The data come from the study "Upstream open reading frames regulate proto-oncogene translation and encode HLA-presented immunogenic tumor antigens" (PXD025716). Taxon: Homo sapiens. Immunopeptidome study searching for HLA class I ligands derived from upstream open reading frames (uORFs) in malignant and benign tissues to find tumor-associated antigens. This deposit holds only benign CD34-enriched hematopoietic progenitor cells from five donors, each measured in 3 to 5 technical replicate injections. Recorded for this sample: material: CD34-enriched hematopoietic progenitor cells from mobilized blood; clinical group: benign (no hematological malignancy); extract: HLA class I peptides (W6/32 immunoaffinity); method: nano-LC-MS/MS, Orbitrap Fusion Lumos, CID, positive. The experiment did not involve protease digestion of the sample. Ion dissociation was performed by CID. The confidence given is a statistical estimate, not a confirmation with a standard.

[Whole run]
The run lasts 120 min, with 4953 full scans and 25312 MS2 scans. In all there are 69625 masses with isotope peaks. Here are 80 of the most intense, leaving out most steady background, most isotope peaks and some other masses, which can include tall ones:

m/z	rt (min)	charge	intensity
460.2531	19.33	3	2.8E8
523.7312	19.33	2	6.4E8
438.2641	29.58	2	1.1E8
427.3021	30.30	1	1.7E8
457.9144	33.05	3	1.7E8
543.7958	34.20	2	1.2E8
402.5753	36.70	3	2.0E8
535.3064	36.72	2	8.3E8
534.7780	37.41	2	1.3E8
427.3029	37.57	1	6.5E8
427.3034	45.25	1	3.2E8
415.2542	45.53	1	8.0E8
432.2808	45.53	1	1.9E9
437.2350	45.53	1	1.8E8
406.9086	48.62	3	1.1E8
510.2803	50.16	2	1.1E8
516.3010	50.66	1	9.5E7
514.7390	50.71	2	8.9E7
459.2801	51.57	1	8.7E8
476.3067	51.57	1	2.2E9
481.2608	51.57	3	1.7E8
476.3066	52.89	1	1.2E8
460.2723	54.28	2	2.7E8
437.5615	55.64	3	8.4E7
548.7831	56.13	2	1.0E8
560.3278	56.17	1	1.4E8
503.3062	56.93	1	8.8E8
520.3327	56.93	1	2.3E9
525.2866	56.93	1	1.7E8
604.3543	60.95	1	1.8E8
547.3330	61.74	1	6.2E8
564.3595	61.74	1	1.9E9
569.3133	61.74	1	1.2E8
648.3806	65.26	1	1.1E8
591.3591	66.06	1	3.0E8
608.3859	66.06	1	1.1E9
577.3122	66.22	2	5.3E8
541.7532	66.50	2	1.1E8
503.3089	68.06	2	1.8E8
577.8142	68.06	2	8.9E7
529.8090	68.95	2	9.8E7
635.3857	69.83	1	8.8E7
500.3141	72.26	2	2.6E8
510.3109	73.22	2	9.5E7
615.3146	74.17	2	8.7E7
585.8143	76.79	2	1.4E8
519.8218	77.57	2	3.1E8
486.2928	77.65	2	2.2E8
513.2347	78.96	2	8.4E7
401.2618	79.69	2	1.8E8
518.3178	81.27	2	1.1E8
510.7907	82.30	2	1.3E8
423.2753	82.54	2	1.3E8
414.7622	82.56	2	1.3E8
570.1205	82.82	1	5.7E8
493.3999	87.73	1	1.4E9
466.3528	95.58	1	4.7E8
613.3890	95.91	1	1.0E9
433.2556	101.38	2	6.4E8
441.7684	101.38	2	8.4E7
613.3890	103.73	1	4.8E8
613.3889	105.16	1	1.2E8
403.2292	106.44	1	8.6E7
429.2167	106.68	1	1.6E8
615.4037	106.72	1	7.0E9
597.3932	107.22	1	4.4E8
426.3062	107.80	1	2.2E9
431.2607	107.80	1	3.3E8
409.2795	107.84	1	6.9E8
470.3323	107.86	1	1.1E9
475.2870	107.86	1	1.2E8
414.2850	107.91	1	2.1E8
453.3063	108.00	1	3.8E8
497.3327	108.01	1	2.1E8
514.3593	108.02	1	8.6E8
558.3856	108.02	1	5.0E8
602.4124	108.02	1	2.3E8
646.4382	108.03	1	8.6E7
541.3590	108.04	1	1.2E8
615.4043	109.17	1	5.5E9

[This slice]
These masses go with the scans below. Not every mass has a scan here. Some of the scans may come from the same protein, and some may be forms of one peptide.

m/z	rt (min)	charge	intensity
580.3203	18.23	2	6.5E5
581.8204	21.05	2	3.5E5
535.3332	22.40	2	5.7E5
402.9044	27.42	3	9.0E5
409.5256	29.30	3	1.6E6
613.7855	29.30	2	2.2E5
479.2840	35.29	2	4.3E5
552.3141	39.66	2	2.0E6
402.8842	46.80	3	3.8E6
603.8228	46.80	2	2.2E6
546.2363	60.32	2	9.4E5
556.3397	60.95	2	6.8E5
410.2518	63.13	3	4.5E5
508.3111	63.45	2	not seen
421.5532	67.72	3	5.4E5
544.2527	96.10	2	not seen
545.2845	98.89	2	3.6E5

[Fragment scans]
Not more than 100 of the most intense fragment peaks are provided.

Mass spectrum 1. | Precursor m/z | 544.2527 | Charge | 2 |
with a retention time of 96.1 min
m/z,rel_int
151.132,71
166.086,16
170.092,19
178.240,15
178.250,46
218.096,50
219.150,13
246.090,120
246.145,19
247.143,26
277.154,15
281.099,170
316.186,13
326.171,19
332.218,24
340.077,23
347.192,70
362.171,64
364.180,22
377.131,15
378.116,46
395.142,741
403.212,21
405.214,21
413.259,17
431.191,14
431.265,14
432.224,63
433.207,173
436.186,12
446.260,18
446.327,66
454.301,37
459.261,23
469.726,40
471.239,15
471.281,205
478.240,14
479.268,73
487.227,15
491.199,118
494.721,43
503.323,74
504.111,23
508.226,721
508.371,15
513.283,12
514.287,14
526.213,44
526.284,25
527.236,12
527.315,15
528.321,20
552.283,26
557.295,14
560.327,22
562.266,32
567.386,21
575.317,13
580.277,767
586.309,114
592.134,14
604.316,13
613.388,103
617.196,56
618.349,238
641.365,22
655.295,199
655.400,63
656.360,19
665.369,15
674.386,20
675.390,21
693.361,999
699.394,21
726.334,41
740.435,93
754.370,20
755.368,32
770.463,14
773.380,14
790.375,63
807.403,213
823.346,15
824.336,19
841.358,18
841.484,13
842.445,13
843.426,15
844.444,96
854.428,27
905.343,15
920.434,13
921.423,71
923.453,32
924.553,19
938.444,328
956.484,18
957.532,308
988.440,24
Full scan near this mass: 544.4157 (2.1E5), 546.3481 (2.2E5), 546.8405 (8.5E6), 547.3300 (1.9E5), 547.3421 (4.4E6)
Ion assignments: 281.10 [y2], 395.14 [y3], 508.23 [y4], 655.30 [y5], 726.33 [y6], 841.36 [y7], 247.14 [b2], 362.17 [b3], 433.21 [b4], 580.28 [b5], 693.36 [b6], 807.40 [b7], 938.44 [b8], 377.13 [y3-H2O], 378.12 [y3-NH3], 491.20 [y4-NH3], 823.35 [y7-H2O], 824.34 [y7-NH3], 562.27 [b5-H2O], 790.38 [b7-NH3], 920.43 [b8-H2O], 921.42 [b8-NH3], 219.15 [a2], 405.21 [a4], 552.28 [a5], 665.37 [a6], 218.10 [NM-CO internal], 246.09 [NM internal]
Peptide candidates:
- VFDAFLNMM: 0.99
From: Phosphatidylinositol 4-kinase alpha (PI4KA, P42356)
Likely interfering peptide: IYILDPELL [z=2] - 277.15 [b2], 471.28 [y4], 503.32 [b4], 586.31 [y5], 618.35 [b5], 699.39 [y6], 844.44 [b7], 957.53 [b8]

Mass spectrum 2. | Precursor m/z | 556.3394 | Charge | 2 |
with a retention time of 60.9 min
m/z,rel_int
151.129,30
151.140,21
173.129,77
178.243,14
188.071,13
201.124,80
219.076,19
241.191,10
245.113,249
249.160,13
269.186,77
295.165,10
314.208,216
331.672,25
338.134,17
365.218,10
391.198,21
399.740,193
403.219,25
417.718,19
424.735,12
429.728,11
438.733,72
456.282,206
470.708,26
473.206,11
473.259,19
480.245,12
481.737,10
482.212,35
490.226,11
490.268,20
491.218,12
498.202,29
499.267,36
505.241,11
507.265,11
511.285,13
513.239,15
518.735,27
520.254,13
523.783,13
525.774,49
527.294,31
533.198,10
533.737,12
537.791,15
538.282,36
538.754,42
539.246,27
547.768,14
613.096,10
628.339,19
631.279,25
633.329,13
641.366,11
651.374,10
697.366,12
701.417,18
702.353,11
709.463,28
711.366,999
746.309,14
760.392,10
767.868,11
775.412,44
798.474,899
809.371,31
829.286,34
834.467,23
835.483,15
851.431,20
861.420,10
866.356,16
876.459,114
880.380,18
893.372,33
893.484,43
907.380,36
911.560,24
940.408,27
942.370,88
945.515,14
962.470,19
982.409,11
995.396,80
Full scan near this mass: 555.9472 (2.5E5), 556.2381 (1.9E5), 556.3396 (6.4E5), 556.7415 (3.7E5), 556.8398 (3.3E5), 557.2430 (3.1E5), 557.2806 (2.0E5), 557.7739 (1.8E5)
Ion assignments: 403.22 [y4], 701.42 [y7], 798.47 [y8], 399.74 [y8^2+], 911.56 [y9], 456.28 [y9^2+], 201.12 [b2], 314.21 [b3], 709.46 [b7], 173.13 [a2]
Peptide candidates:
- SLLPGKLPTSV: 0.90
From: WASH complex subunit 2C (WASHC2C, Q9Y4E1)

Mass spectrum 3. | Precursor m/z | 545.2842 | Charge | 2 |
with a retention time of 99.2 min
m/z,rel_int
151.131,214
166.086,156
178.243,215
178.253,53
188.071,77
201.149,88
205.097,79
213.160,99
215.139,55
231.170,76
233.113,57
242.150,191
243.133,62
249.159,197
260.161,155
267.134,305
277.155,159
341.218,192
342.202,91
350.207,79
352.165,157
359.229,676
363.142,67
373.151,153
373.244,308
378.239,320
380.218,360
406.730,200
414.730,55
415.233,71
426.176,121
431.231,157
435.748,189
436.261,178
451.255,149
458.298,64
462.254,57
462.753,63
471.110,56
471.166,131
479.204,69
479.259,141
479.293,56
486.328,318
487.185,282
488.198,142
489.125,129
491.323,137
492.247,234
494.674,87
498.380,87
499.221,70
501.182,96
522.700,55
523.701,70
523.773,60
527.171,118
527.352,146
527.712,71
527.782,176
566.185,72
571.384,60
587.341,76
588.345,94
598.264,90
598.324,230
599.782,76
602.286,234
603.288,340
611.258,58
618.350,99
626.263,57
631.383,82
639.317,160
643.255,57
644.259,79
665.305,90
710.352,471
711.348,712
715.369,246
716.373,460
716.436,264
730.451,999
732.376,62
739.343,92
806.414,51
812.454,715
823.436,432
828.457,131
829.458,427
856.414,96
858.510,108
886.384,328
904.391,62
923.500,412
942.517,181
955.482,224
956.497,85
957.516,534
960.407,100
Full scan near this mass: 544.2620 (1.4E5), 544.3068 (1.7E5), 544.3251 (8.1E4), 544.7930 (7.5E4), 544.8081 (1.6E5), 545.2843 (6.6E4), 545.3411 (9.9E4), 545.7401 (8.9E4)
Ion assignments: 166.09 [y1], 267.13 [y2], 380.22 [y3], 451.26 [y4], 598.32 [y5], 492.25 [b4], 639.32 [b5], 710.35 [b6], 823.44 [b7], 806.41 [b7-NH3]
Peptide candidates:
- TYNIFAITF: 0.90
From: E3 ubiquitin-protein ligase UBR2 (UBR2, Q8IWV8)

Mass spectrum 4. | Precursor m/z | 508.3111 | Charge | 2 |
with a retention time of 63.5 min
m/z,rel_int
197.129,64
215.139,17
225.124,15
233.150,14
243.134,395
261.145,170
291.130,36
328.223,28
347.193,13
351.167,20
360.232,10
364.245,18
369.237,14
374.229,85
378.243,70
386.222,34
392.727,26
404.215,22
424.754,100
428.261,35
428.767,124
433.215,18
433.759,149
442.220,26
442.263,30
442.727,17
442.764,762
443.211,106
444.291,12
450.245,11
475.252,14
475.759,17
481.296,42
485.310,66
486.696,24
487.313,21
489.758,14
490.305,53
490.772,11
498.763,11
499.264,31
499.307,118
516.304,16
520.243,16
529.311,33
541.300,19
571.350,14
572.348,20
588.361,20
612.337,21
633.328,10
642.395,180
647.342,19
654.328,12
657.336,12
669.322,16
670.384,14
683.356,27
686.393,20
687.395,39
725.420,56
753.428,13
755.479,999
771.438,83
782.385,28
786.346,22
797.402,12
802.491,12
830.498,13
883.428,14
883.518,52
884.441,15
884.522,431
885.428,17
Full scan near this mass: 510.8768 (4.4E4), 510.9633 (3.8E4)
Ion assignments: 261.15 [y2], 374.23 [y3], 487.31 [y4], 588.36 [y5], 802.49 [y7], 428.26 [b4], 529.31 [b5], 642.40 [b6], 755.48 [b7], 378.24 [b7^2+], 884.52 [b8], 442.76 [b8^2+], 243.13 [y2-H2O], 369.24 [b7-H2O^2+], 433.76 [b8-H2O^2+], 499.31 [precursor-H2O^2+], 197.13 [LT-H2O internal], 215.14 [LT internal], 328.22 [TLI internal]
Peptide candidates:
- GRLTTLIEL: 0.99
From: Signal transducer and activator of transcription 2 (STAT2, P52630)

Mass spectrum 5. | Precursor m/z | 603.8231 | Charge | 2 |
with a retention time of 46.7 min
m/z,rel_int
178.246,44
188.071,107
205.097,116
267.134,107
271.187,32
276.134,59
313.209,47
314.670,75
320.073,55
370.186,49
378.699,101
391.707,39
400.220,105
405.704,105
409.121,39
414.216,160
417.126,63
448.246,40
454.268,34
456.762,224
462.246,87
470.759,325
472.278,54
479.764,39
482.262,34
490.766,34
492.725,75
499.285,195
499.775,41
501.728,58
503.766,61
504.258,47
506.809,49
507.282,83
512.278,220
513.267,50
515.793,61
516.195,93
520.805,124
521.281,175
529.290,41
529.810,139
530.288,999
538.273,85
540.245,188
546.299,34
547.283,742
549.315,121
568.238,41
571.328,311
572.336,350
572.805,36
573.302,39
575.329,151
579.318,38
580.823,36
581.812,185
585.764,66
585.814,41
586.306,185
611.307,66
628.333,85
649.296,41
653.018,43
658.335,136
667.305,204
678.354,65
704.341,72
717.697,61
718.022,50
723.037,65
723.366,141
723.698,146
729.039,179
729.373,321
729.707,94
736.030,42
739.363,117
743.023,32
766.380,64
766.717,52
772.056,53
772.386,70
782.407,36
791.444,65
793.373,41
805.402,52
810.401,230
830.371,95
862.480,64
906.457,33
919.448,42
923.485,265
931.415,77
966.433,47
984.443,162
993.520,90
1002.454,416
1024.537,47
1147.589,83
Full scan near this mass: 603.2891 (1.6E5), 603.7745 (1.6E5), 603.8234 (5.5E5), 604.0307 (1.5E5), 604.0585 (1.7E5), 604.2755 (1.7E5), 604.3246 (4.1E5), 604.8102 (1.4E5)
Ion assignments: 549.32 [y4], 678.35 [y5], 791.44 [y6], 862.48 [y7], 993.52 [y8], 529.29 [b5], 658.34 [b6], 805.40 [b7], 919.45 [b8], 538.27 [b9^2+]
Peptide candidates:
- GRMALEFNRL: 0.90
From: TNFAIP3-interacting protein 1 (TNIP1, Q15025)

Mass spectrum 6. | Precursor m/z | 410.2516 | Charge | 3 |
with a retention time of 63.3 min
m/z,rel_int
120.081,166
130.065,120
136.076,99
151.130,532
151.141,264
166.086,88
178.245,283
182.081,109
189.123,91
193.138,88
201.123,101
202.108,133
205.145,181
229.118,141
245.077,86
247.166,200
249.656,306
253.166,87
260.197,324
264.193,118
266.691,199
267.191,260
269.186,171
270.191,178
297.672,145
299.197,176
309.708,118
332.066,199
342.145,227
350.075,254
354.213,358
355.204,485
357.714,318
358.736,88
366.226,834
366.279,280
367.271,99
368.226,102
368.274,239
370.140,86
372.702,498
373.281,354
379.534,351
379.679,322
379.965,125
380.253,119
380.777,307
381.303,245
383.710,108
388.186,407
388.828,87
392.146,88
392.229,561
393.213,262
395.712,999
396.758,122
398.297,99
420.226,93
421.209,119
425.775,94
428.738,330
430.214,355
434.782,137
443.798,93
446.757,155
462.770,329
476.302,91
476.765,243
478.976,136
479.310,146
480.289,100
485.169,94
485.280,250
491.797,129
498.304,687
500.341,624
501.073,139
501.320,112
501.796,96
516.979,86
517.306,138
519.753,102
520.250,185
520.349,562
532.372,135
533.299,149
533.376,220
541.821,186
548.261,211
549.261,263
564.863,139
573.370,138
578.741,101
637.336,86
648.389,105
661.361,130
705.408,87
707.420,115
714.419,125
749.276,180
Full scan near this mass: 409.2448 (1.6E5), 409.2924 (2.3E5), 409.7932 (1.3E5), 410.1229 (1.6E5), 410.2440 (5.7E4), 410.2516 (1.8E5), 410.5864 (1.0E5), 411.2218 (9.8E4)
Ion assignments: 260.20 [y2], 373.28 [y3], 520.35 [y4], 366.23 [y6^2+], 270.19 [b2], 498.30 [b4], 249.66 [b4^2+], 355.20 [b6^2+], 428.74 [b7^2+], 485.28 [b8^2+], 541.82 [b9^2+], 714.42 [y6-NH3], 357.71 [y6-NH3^2+], 253.17 [b2-NH3], 420.23 [b7-NH3^2+], 476.77 [b8-NH3^2+], 120.08 [imm. F]
Peptide candidates:
- LRLDPNFLLK: 0.99
From: Fanconi anemia group D2 protein (FANCD2, Q9BXW9)

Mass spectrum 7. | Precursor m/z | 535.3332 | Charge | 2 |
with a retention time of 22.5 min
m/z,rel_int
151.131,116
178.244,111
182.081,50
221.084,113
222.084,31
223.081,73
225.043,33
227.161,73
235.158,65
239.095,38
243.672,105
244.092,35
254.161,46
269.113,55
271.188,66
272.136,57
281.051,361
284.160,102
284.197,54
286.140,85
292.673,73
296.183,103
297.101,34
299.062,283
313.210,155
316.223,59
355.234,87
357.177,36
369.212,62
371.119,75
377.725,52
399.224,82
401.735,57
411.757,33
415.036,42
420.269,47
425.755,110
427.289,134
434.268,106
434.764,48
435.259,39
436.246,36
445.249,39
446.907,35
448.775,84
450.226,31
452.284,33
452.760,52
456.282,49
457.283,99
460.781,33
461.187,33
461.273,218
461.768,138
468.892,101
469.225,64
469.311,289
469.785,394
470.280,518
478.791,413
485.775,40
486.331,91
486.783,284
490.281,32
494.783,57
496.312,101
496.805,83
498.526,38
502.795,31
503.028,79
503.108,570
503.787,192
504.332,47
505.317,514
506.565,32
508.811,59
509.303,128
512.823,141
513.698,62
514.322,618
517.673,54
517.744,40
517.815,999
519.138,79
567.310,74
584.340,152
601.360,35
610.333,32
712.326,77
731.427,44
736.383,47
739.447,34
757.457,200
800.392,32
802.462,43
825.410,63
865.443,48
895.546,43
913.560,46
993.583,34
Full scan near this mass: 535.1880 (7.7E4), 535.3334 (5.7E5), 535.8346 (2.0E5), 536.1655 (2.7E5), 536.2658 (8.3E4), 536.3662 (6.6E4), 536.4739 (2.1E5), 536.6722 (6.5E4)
Ion assignments: 316.22 [y3], 486.33 [y5], 601.36 [y6], 757.46 [y7], 913.56 [y8], 457.28 [y8^2+], 313.21 [b2], 469.31 [b3], 584.34 [b4], 292.67 [b4^2+], 377.73 [b6^2+], 434.27 [b7^2+], 469.79 [b8^2+], 739.45 [y7-H2O], 895.55 [y8-H2O], 296.18 [b2-NH3], 452.28 [b3-NH3], 567.31 [b4-NH3], 284.16 [b4-NH3^2+], 369.21 [b6-NH3^2+], 425.76 [b7-NH3^2+], 460.78 [b8-H2O^2+], 461.27 [b8-NH3^2+], 284.20 [AVI internal], 286.14 [DAV internal], 355.23 [AVIA internal], 399.22 [DAVI internal]
Peptide candidates:
- RRRDAVIAL: 0.99
From: Phosphatidylinositol 4-kinase alpha (PI4KA, P42356)

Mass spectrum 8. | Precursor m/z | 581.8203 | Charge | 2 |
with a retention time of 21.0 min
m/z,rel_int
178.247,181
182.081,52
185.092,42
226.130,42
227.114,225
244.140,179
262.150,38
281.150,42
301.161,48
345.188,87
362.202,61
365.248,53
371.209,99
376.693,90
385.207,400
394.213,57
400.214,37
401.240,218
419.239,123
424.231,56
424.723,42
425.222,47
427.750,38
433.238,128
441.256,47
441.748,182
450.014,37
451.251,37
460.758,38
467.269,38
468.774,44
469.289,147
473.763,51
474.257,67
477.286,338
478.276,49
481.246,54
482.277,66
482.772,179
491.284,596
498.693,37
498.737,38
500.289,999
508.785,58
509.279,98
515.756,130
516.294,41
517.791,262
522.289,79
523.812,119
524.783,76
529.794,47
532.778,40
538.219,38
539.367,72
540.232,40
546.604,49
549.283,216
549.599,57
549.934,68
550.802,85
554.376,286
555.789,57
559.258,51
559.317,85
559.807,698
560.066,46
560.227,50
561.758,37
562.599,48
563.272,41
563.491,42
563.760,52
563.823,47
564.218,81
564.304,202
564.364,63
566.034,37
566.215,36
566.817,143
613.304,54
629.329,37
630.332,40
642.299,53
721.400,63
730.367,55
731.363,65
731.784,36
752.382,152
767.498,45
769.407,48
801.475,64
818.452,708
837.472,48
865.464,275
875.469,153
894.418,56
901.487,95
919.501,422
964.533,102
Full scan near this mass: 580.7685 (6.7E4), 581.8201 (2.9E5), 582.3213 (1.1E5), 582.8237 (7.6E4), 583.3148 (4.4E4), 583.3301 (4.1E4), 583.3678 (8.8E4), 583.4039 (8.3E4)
Ion assignments: 182.08 [y1], 281.15 [y2], 721.40 [y6], 818.45 [y7], 919.50 [y8], 244.14 [b2], 345.19 [b3], 613.30 [b6], 769.41 [b7], 385.21 [b7^2+], 441.75 [b8^2+], 491.28 [b9^2+], 901.49 [y8-H2O], 451.25 [y8-H2O^2+], 529.79 [y9-NH3^2+], 226.13 [b2-H2O], 227.11 [b2-NH3], 424.23 [b4-H2O], 752.38 [b7-NH3], 376.69 [b7-NH3^2+], 865.46 [b8-NH3], 433.24 [b8-NH3^2+], 964.53 [b9-NH3], 482.28 [b9-H2O^2+], 482.77 [b9-NH3^2+], 425.22 [PGNR internal], 441.26 [GNRI internal]
Peptide candidates:
- SRTPGNRIVY: 0.99
From: Large ribosomal subunit protein eL34 (RPL34, P49207)

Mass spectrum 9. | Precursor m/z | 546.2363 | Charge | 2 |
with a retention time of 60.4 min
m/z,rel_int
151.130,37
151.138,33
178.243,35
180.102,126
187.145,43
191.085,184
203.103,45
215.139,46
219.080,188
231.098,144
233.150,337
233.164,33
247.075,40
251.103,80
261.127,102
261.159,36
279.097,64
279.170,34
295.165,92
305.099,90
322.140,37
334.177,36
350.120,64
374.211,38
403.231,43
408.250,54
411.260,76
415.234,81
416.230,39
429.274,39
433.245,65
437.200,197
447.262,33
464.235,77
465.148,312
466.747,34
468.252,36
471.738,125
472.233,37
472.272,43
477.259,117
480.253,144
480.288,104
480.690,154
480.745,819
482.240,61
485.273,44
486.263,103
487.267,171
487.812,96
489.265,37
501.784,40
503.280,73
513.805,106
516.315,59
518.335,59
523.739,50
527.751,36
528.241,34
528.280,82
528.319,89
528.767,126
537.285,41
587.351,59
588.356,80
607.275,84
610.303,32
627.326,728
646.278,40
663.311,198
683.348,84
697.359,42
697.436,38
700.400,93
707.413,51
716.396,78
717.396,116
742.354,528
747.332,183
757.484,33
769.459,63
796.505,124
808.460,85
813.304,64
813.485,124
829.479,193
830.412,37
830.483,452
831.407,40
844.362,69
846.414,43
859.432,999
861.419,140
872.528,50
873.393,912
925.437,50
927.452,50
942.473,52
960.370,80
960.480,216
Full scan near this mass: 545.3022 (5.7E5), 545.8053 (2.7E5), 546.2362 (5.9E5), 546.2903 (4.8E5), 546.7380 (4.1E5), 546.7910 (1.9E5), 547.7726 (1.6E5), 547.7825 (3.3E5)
Ion assignments: 279.17 [y2], 416.23 [y3], 627.33 [y5], 742.35 [y6], 873.39 [y7], 437.20 [y7^2+], 219.08 [b2], 350.12 [b3], 465.15 [b4], 813.30 [b7], 960.37 [b8], 480.69 [b8^2+], 261.16 [y2-H2O], 610.30 [y5-NH3], 191.09 [a2]
Peptide candidates:
- SMMDPNHFL: 0.99
From: E3 ubiquitin-protein ligase UBR2 (UBR2, Q8IWV8)
Likely interfering peptide: IM[Oxidation]LEALERV [z=2] - 261.13 [b2], 374.21 [b3], 403.23 [y3], 516.32 [y4], 587.35 [y5], 716.40 [y6], 829.48 [y7]

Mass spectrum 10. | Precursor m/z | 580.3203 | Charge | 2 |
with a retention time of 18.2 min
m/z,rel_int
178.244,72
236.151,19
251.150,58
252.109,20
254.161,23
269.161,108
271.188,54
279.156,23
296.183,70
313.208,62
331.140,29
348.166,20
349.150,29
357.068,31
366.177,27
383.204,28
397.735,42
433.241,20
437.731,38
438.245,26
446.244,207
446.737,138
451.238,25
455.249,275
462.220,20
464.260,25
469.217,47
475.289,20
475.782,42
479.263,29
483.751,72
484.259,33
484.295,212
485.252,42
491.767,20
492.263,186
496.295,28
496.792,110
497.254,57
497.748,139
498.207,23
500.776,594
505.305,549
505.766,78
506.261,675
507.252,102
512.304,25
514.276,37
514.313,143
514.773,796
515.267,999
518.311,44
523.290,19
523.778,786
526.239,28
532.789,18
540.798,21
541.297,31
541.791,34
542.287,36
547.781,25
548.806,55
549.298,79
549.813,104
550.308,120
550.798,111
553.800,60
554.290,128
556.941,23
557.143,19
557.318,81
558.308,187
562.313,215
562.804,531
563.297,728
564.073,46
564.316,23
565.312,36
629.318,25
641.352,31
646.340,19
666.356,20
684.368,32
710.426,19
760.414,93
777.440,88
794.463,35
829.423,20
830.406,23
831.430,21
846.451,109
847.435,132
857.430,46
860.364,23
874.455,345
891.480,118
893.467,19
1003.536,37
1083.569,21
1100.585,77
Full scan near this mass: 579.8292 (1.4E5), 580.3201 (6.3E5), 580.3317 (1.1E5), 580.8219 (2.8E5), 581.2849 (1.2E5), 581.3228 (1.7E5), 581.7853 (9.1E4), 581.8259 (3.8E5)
Ion assignments: 269.16 [y2], 383.20 [y3], 684.37 [y6], 847.44 [y7], 1003.54 [y8], 313.21 [b2], 777.44 [b6], 891.48 [b7], 446.24 [b7^2+], 514.77 [b8^2+], 251.15 [y2-H2O], 366.18 [y3-NH3], 479.26 [y4-NH3], 565.31 [y5-H2O], 666.36 [y6-H2O], 829.42 [y7-H2O], 830.41 [y7-NH3], 296.18 [b2-NH3], 646.34 [b5-H2O], 760.41 [b6-NH3], 874.46 [b7-NH3], 437.73 [b7-NH3^2+], 505.77 [b8-H2O^2+], 506.26 [b8-NH3^2+]
Peptide candidates:
- RRYTSLNHL: 0.99
From: DNA-binding protein RFX2 (RFX2, P48378) (or a close relative)

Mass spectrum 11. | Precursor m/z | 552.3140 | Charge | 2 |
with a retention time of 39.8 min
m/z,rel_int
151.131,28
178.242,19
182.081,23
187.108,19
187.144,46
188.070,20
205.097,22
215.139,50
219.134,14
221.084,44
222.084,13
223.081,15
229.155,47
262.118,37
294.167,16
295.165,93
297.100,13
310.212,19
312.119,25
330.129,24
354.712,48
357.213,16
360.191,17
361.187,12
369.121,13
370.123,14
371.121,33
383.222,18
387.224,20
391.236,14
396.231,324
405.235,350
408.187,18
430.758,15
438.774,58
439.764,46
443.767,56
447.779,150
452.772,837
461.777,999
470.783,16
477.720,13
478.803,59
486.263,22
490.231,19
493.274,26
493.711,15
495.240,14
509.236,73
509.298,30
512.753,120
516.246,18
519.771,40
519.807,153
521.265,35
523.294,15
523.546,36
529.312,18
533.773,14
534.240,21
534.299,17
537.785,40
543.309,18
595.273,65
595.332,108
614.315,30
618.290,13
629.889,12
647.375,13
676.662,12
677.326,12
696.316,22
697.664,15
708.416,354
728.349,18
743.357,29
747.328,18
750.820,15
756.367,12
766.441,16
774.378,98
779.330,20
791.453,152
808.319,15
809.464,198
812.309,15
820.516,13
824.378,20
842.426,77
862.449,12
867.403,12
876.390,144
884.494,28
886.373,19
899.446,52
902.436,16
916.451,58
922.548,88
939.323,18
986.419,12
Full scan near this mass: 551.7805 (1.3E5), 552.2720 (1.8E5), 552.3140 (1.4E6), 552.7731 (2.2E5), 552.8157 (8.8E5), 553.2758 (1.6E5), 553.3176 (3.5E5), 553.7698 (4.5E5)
Ion assignments: 182.08 [y1], 295.17 [y2], 509.30 [y4], 294.17 [b2], 595.33 [b5], 708.42 [b6], 354.71 [b6^2+], 809.46 [b7], 405.24 [b7^2+], 922.55 [b8], 461.78 [b8^2+], 791.45 [b7-H2O], 396.23 [b7-H2O^2+], 452.77 [b8-H2O^2+], 543.31 [precursor-H2O^2+], 187.14 [TI-CO internal], 215.14 [TI internal]
Peptide candidates:
- HRSTIITLY: 0.99
From: Equilibrative nucleobase transporter 1 (SLC43A3, Q8NBI5)

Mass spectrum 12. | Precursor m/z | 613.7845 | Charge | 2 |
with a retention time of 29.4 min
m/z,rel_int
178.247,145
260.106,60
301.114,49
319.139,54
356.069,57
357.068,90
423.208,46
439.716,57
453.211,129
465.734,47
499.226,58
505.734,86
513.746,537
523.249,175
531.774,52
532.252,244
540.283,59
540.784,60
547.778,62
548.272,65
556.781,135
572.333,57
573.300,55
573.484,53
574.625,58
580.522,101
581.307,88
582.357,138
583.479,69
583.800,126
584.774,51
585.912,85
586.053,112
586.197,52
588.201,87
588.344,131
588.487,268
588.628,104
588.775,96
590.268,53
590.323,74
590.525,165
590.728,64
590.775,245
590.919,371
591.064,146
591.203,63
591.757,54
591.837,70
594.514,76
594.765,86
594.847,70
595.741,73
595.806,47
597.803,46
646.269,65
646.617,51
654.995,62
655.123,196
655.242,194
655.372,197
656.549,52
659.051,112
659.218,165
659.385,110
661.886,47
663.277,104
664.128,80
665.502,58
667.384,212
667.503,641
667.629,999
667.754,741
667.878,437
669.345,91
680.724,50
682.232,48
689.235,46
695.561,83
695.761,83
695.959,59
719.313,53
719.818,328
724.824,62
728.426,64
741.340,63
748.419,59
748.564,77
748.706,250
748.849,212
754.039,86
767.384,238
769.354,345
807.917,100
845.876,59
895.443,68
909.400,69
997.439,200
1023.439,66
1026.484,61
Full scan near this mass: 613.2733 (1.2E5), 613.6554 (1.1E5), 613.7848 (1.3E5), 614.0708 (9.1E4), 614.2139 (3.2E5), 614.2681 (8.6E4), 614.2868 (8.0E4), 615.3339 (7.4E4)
Ion assignments: 453.21 [y3], 581.31 [y4], 767.38 [y5], 895.44 [y6], 1026.48 [y7], 513.75 [y7^2+], 646.27 [b5], 465.73 [b7^2+], 523.25 [b8^2+], 439.72 [y6-NH3^2+]
Peptide candidates:
- AEMQWKRDY: 0.90
From: NADH dehydrogenase [ubiquinone] 1 beta subcomplex subunit 10 (NDUFB10, O96000)

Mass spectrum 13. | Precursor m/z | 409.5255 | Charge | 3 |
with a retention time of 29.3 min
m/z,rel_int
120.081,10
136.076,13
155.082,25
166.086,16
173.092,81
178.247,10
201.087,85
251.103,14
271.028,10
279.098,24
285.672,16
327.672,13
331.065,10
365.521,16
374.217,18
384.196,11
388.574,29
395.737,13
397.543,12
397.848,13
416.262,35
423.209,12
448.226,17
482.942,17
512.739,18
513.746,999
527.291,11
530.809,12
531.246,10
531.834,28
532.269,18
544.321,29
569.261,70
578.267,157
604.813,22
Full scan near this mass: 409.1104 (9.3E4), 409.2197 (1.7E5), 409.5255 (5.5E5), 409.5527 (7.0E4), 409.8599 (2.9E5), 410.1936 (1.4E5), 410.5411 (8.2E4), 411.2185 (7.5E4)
Ion assignments: 384.20 [y5^2+], 448.23 [y6^2+], 513.75 [y7^2+], 578.27 [y8^2+], 201.09 [b2], 279.10 [y2-H2O], 569.26 [y8-H2O^2+], 173.09 [a2], 136.08 [imm. Y]
Peptide candidates:
- AEMQWKRDY: 0.99
From: NADH dehydrogenase [ubiquinone] 1 beta subcomplex subunit 10 (NDUFB10, O96000)

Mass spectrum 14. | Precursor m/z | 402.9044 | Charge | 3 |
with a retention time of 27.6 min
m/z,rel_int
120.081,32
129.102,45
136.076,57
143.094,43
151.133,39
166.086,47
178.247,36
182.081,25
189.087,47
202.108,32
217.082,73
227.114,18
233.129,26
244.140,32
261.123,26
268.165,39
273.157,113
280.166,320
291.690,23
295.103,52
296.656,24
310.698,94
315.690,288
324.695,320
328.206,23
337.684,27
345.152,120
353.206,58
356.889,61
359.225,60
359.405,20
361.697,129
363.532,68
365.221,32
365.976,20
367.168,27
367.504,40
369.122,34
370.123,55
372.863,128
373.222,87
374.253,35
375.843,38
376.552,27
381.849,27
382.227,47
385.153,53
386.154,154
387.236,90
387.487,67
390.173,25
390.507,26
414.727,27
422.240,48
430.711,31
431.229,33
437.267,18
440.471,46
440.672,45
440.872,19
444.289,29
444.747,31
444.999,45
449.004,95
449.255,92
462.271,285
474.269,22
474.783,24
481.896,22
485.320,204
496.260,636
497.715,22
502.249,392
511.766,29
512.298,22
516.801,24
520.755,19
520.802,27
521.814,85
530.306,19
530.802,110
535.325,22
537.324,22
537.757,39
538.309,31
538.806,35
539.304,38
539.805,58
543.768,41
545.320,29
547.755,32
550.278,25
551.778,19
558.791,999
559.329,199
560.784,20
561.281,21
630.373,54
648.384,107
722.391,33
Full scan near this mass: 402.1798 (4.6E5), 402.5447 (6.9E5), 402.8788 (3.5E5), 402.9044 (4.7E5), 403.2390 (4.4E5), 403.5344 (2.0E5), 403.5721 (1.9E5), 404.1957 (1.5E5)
Ion assignments: 365.22 [y3], 462.27 [y4], 559.33 [y5], 280.17 [y5^2+], 722.39 [y6], 361.70 [y6^2+], 244.14 [b2], 485.32 [b4], 648.38 [b5], 324.70 [b5^2+], 373.22 [b6^2+], 530.80 [b9^2+], 129.10 [y1-H2O], 227.11 [b2-NH3], 630.37 [b5-H2O], 315.69 [b5-H2O^2+], 120.08 [imm. F], 136.08 [imm. Y]
Peptide candidates:
- SRLKYPPFAK: 0.99
From: 3'-5' exoribonuclease 1 (ERI1, Q8IV48)

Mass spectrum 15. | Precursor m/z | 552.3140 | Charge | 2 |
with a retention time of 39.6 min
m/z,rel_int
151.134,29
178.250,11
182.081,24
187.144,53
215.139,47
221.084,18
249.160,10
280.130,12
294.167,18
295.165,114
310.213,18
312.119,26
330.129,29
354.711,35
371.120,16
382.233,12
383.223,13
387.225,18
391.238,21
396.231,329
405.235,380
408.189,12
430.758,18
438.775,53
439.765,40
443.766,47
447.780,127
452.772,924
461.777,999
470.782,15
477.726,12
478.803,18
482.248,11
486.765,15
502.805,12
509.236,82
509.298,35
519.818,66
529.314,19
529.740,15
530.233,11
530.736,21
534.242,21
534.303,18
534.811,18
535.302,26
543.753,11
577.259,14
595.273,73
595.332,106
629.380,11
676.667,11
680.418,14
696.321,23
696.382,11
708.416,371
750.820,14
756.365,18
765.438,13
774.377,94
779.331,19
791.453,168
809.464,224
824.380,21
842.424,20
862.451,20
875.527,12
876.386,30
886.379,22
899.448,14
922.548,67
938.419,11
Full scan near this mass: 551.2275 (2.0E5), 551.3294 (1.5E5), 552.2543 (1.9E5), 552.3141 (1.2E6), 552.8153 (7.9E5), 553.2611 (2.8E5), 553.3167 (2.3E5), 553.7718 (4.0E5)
The same precursor as scan 11 and at about the same time. Recurring here: scan 11's b6^2+, b7, b7^2+, b8, b8^2+, y1, y2 and y4.
Ion assignments: 182.08 [y1], 295.17 [y2], 509.30 [y4], 294.17 [b2], 482.25 [b4], 595.33 [b5], 708.42 [b6], 354.71 [b6^2+], 809.46 [b7], 405.24 [b7^2+], 922.55 [b8], 461.78 [b8^2+], 791.45 [b7-H2O], 396.23 [b7-H2O^2+], 452.77 [b8-H2O^2+], 680.42 [a6], 187.14 [TI-CO internal], 215.14 [TI internal]
Peptide candidates:
- HRSTIITLY: 0.99
From: Equilibrative nucleobase transporter 1 (SLC43A3, Q8NBI5)

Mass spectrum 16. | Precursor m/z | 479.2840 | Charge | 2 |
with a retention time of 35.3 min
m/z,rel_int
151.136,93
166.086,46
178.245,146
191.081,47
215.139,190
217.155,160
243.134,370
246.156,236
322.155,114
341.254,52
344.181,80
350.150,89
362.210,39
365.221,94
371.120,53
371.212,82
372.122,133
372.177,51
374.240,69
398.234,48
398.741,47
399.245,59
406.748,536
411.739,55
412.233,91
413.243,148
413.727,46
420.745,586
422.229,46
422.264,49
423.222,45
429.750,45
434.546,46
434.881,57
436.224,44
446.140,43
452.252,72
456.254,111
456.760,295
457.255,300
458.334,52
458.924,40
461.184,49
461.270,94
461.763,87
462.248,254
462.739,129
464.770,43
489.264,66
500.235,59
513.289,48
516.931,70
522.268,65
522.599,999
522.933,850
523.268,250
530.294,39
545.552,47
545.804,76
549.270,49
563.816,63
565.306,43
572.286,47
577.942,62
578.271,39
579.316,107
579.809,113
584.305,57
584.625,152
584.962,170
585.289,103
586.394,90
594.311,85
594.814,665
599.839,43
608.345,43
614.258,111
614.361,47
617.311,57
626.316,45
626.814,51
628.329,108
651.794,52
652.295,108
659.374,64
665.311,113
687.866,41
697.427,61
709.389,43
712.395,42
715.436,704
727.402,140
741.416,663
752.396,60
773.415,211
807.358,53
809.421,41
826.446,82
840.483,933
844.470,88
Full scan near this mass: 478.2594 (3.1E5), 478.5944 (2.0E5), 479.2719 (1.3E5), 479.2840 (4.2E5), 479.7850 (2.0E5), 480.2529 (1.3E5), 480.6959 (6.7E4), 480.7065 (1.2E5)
Ion assignments: 217.16 [y2], 458.33 [y4], 586.39 [y5], 715.44 [y6], 243.13 [b2], 372.18 [b3], 500.24 [b4], 628.33 [b5], 741.42 [b6], 371.21 [b6^2+], 840.48 [b7], 420.75 [b7^2+], 697.43 [y6-H2O], 411.74 [b7-H2O^2+], 412.23 [b7-NH3^2+], 215.14 [a2], 344.18 [a3], 341.25 [KIV internal]
Peptide candidates:
- IEEQKIVV: 0.99
From: Large ribosomal subunit protein eL34 (RPL34, P49207)

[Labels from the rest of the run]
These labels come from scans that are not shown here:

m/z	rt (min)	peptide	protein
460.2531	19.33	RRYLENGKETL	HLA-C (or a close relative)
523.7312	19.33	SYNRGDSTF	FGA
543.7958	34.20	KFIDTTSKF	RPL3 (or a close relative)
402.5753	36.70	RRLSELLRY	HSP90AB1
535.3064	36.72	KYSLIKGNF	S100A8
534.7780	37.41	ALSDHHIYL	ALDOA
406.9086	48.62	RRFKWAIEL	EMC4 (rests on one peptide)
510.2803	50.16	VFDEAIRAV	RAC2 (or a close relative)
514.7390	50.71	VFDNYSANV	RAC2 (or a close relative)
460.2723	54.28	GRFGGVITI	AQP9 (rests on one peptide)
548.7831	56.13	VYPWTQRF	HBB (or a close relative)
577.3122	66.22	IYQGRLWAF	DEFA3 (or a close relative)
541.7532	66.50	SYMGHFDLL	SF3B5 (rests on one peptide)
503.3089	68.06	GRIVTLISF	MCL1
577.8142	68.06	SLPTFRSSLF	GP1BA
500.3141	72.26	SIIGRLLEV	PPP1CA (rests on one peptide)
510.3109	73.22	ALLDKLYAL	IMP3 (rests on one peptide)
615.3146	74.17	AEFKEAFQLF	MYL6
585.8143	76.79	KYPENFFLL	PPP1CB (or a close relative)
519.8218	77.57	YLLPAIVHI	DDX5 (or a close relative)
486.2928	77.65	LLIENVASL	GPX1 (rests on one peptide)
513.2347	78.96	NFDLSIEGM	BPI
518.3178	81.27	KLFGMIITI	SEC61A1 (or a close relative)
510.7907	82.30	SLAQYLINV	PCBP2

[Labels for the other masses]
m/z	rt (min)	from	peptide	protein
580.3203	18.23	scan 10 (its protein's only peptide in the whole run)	RRYTSLNHL	RFX2 (or a close relative) (rests on one peptide)
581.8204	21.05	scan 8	SRTPGNRIVY	RPL34
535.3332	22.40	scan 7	RRRDAVIAL	PI4KA
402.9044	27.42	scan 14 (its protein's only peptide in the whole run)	SRLKYPPFAK	ERI1 (rests on one peptide)
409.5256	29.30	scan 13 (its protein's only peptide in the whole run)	AEMQWKRDY	NDUFB10 (rests on one peptide)
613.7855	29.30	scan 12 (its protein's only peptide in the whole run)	AEMQWKRDY	NDUFB10 (rests on one peptide)
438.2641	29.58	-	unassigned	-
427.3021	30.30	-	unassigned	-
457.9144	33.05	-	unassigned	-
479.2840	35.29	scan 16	IEEQKIVV	RPL34
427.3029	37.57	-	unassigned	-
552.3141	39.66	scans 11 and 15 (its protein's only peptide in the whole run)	HRSTIITLY	SLC43A3 (rests on one peptide)
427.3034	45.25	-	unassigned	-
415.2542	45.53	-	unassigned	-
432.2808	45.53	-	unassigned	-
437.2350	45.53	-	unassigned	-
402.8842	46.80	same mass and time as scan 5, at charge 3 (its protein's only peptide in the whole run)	GRMALEFNRL	TNIP1 (rests on one peptide)
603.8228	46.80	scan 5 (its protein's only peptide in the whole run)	GRMALEFNRL	TNIP1 (rests on one peptide)
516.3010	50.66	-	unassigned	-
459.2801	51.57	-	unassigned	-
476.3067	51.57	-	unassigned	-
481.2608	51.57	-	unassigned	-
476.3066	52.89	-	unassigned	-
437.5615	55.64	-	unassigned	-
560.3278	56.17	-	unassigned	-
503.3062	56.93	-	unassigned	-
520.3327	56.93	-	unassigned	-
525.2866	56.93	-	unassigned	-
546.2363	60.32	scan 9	SMMDPNHFL	UBR2
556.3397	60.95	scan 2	SLLPGKLPTSV	WASHC2C
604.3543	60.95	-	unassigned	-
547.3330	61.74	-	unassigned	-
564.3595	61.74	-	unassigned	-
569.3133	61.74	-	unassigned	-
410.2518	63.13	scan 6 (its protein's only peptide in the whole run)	LRLDPNFLLK	FANCD2 (rests on one peptide)
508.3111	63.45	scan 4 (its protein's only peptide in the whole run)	GRLTTLIEL	STAT2 (rests on one peptide)
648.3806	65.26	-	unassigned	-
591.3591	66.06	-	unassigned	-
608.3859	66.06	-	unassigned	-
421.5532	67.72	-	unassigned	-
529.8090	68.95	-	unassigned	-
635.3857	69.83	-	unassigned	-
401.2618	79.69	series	probably an ethoxylated polymer, one of a series 44.026 Da apart in neutral mass	-
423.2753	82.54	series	probably an ethoxylated polymer, one of a series 44.026 Da apart in neutral mass	-
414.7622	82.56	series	probably an ethoxylated polymer, one of a series 44.026 Da apart in neutral mass	-
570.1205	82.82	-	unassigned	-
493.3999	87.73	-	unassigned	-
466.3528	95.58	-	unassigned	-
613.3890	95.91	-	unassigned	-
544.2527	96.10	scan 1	VFDAFLNMM	PI4KA
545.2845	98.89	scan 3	TYNIFAITF	UBR2
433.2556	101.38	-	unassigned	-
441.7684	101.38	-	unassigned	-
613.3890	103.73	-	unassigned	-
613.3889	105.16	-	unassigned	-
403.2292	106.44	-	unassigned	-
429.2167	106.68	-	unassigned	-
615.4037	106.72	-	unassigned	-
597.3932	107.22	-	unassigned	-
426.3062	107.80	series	probably an ethoxylated polymer, one of a series 44.026 Da apart in neutral mass	-
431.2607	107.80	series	probably an ethoxylated polymer, one of a series 44.026 Da apart in neutral mass	-
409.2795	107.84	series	probably an ethoxylated polymer, one of a series 44.026 Da apart in neutral mass	-
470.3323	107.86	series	probably an ethoxylated polymer, one of a series 44.026 Da apart in neutral mass	-
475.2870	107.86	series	probably an ethoxylated polymer, one of a series 44.026 Da apart in neutral mass	-
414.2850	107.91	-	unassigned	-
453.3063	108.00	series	probably an ethoxylated polymer, one of a series 44.026 Da apart in neutral mass	-
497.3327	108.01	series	probably an ethoxylated polymer, one of a series 44.026 Da apart in neutral mass	-
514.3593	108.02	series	probably an ethoxylated polymer, one of a series 44.026 Da apart in neutral mass	-
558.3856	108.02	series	probably an ethoxylated polymer, one of a series 44.026 Da apart in neutral mass	-
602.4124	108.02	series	probably an ethoxylated polymer, one of a series 44.026 Da apart in neutral mass	-
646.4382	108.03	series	probably an ethoxylated polymer, one of a series 44.026 Da apart in neutral mass	-
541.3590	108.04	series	probably an ethoxylated polymer, one of a series 44.026 Da apart in neutral mass	-
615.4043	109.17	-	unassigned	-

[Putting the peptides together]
- Scans 1 and 7: 2 peptides of Phosphatidylinositol 4-kinase alpha (PI4KA, P42356). These scans cover residues 73-81 and 943-951 of its 2102 residues.
- Scans 3 and 9: 2 peptides of E3 ubiquitin-protein ligase UBR2 (UBR2, Q8IWV8). These scans cover residues 191-199 and 703-711 of its 1755 residues.
- Scans 8 and 16: 2 peptides of Large ribosomal subunit protein eL34 (RPL34, P49207). These scans cover residues 23-32 and 97-104 of its 117 residues.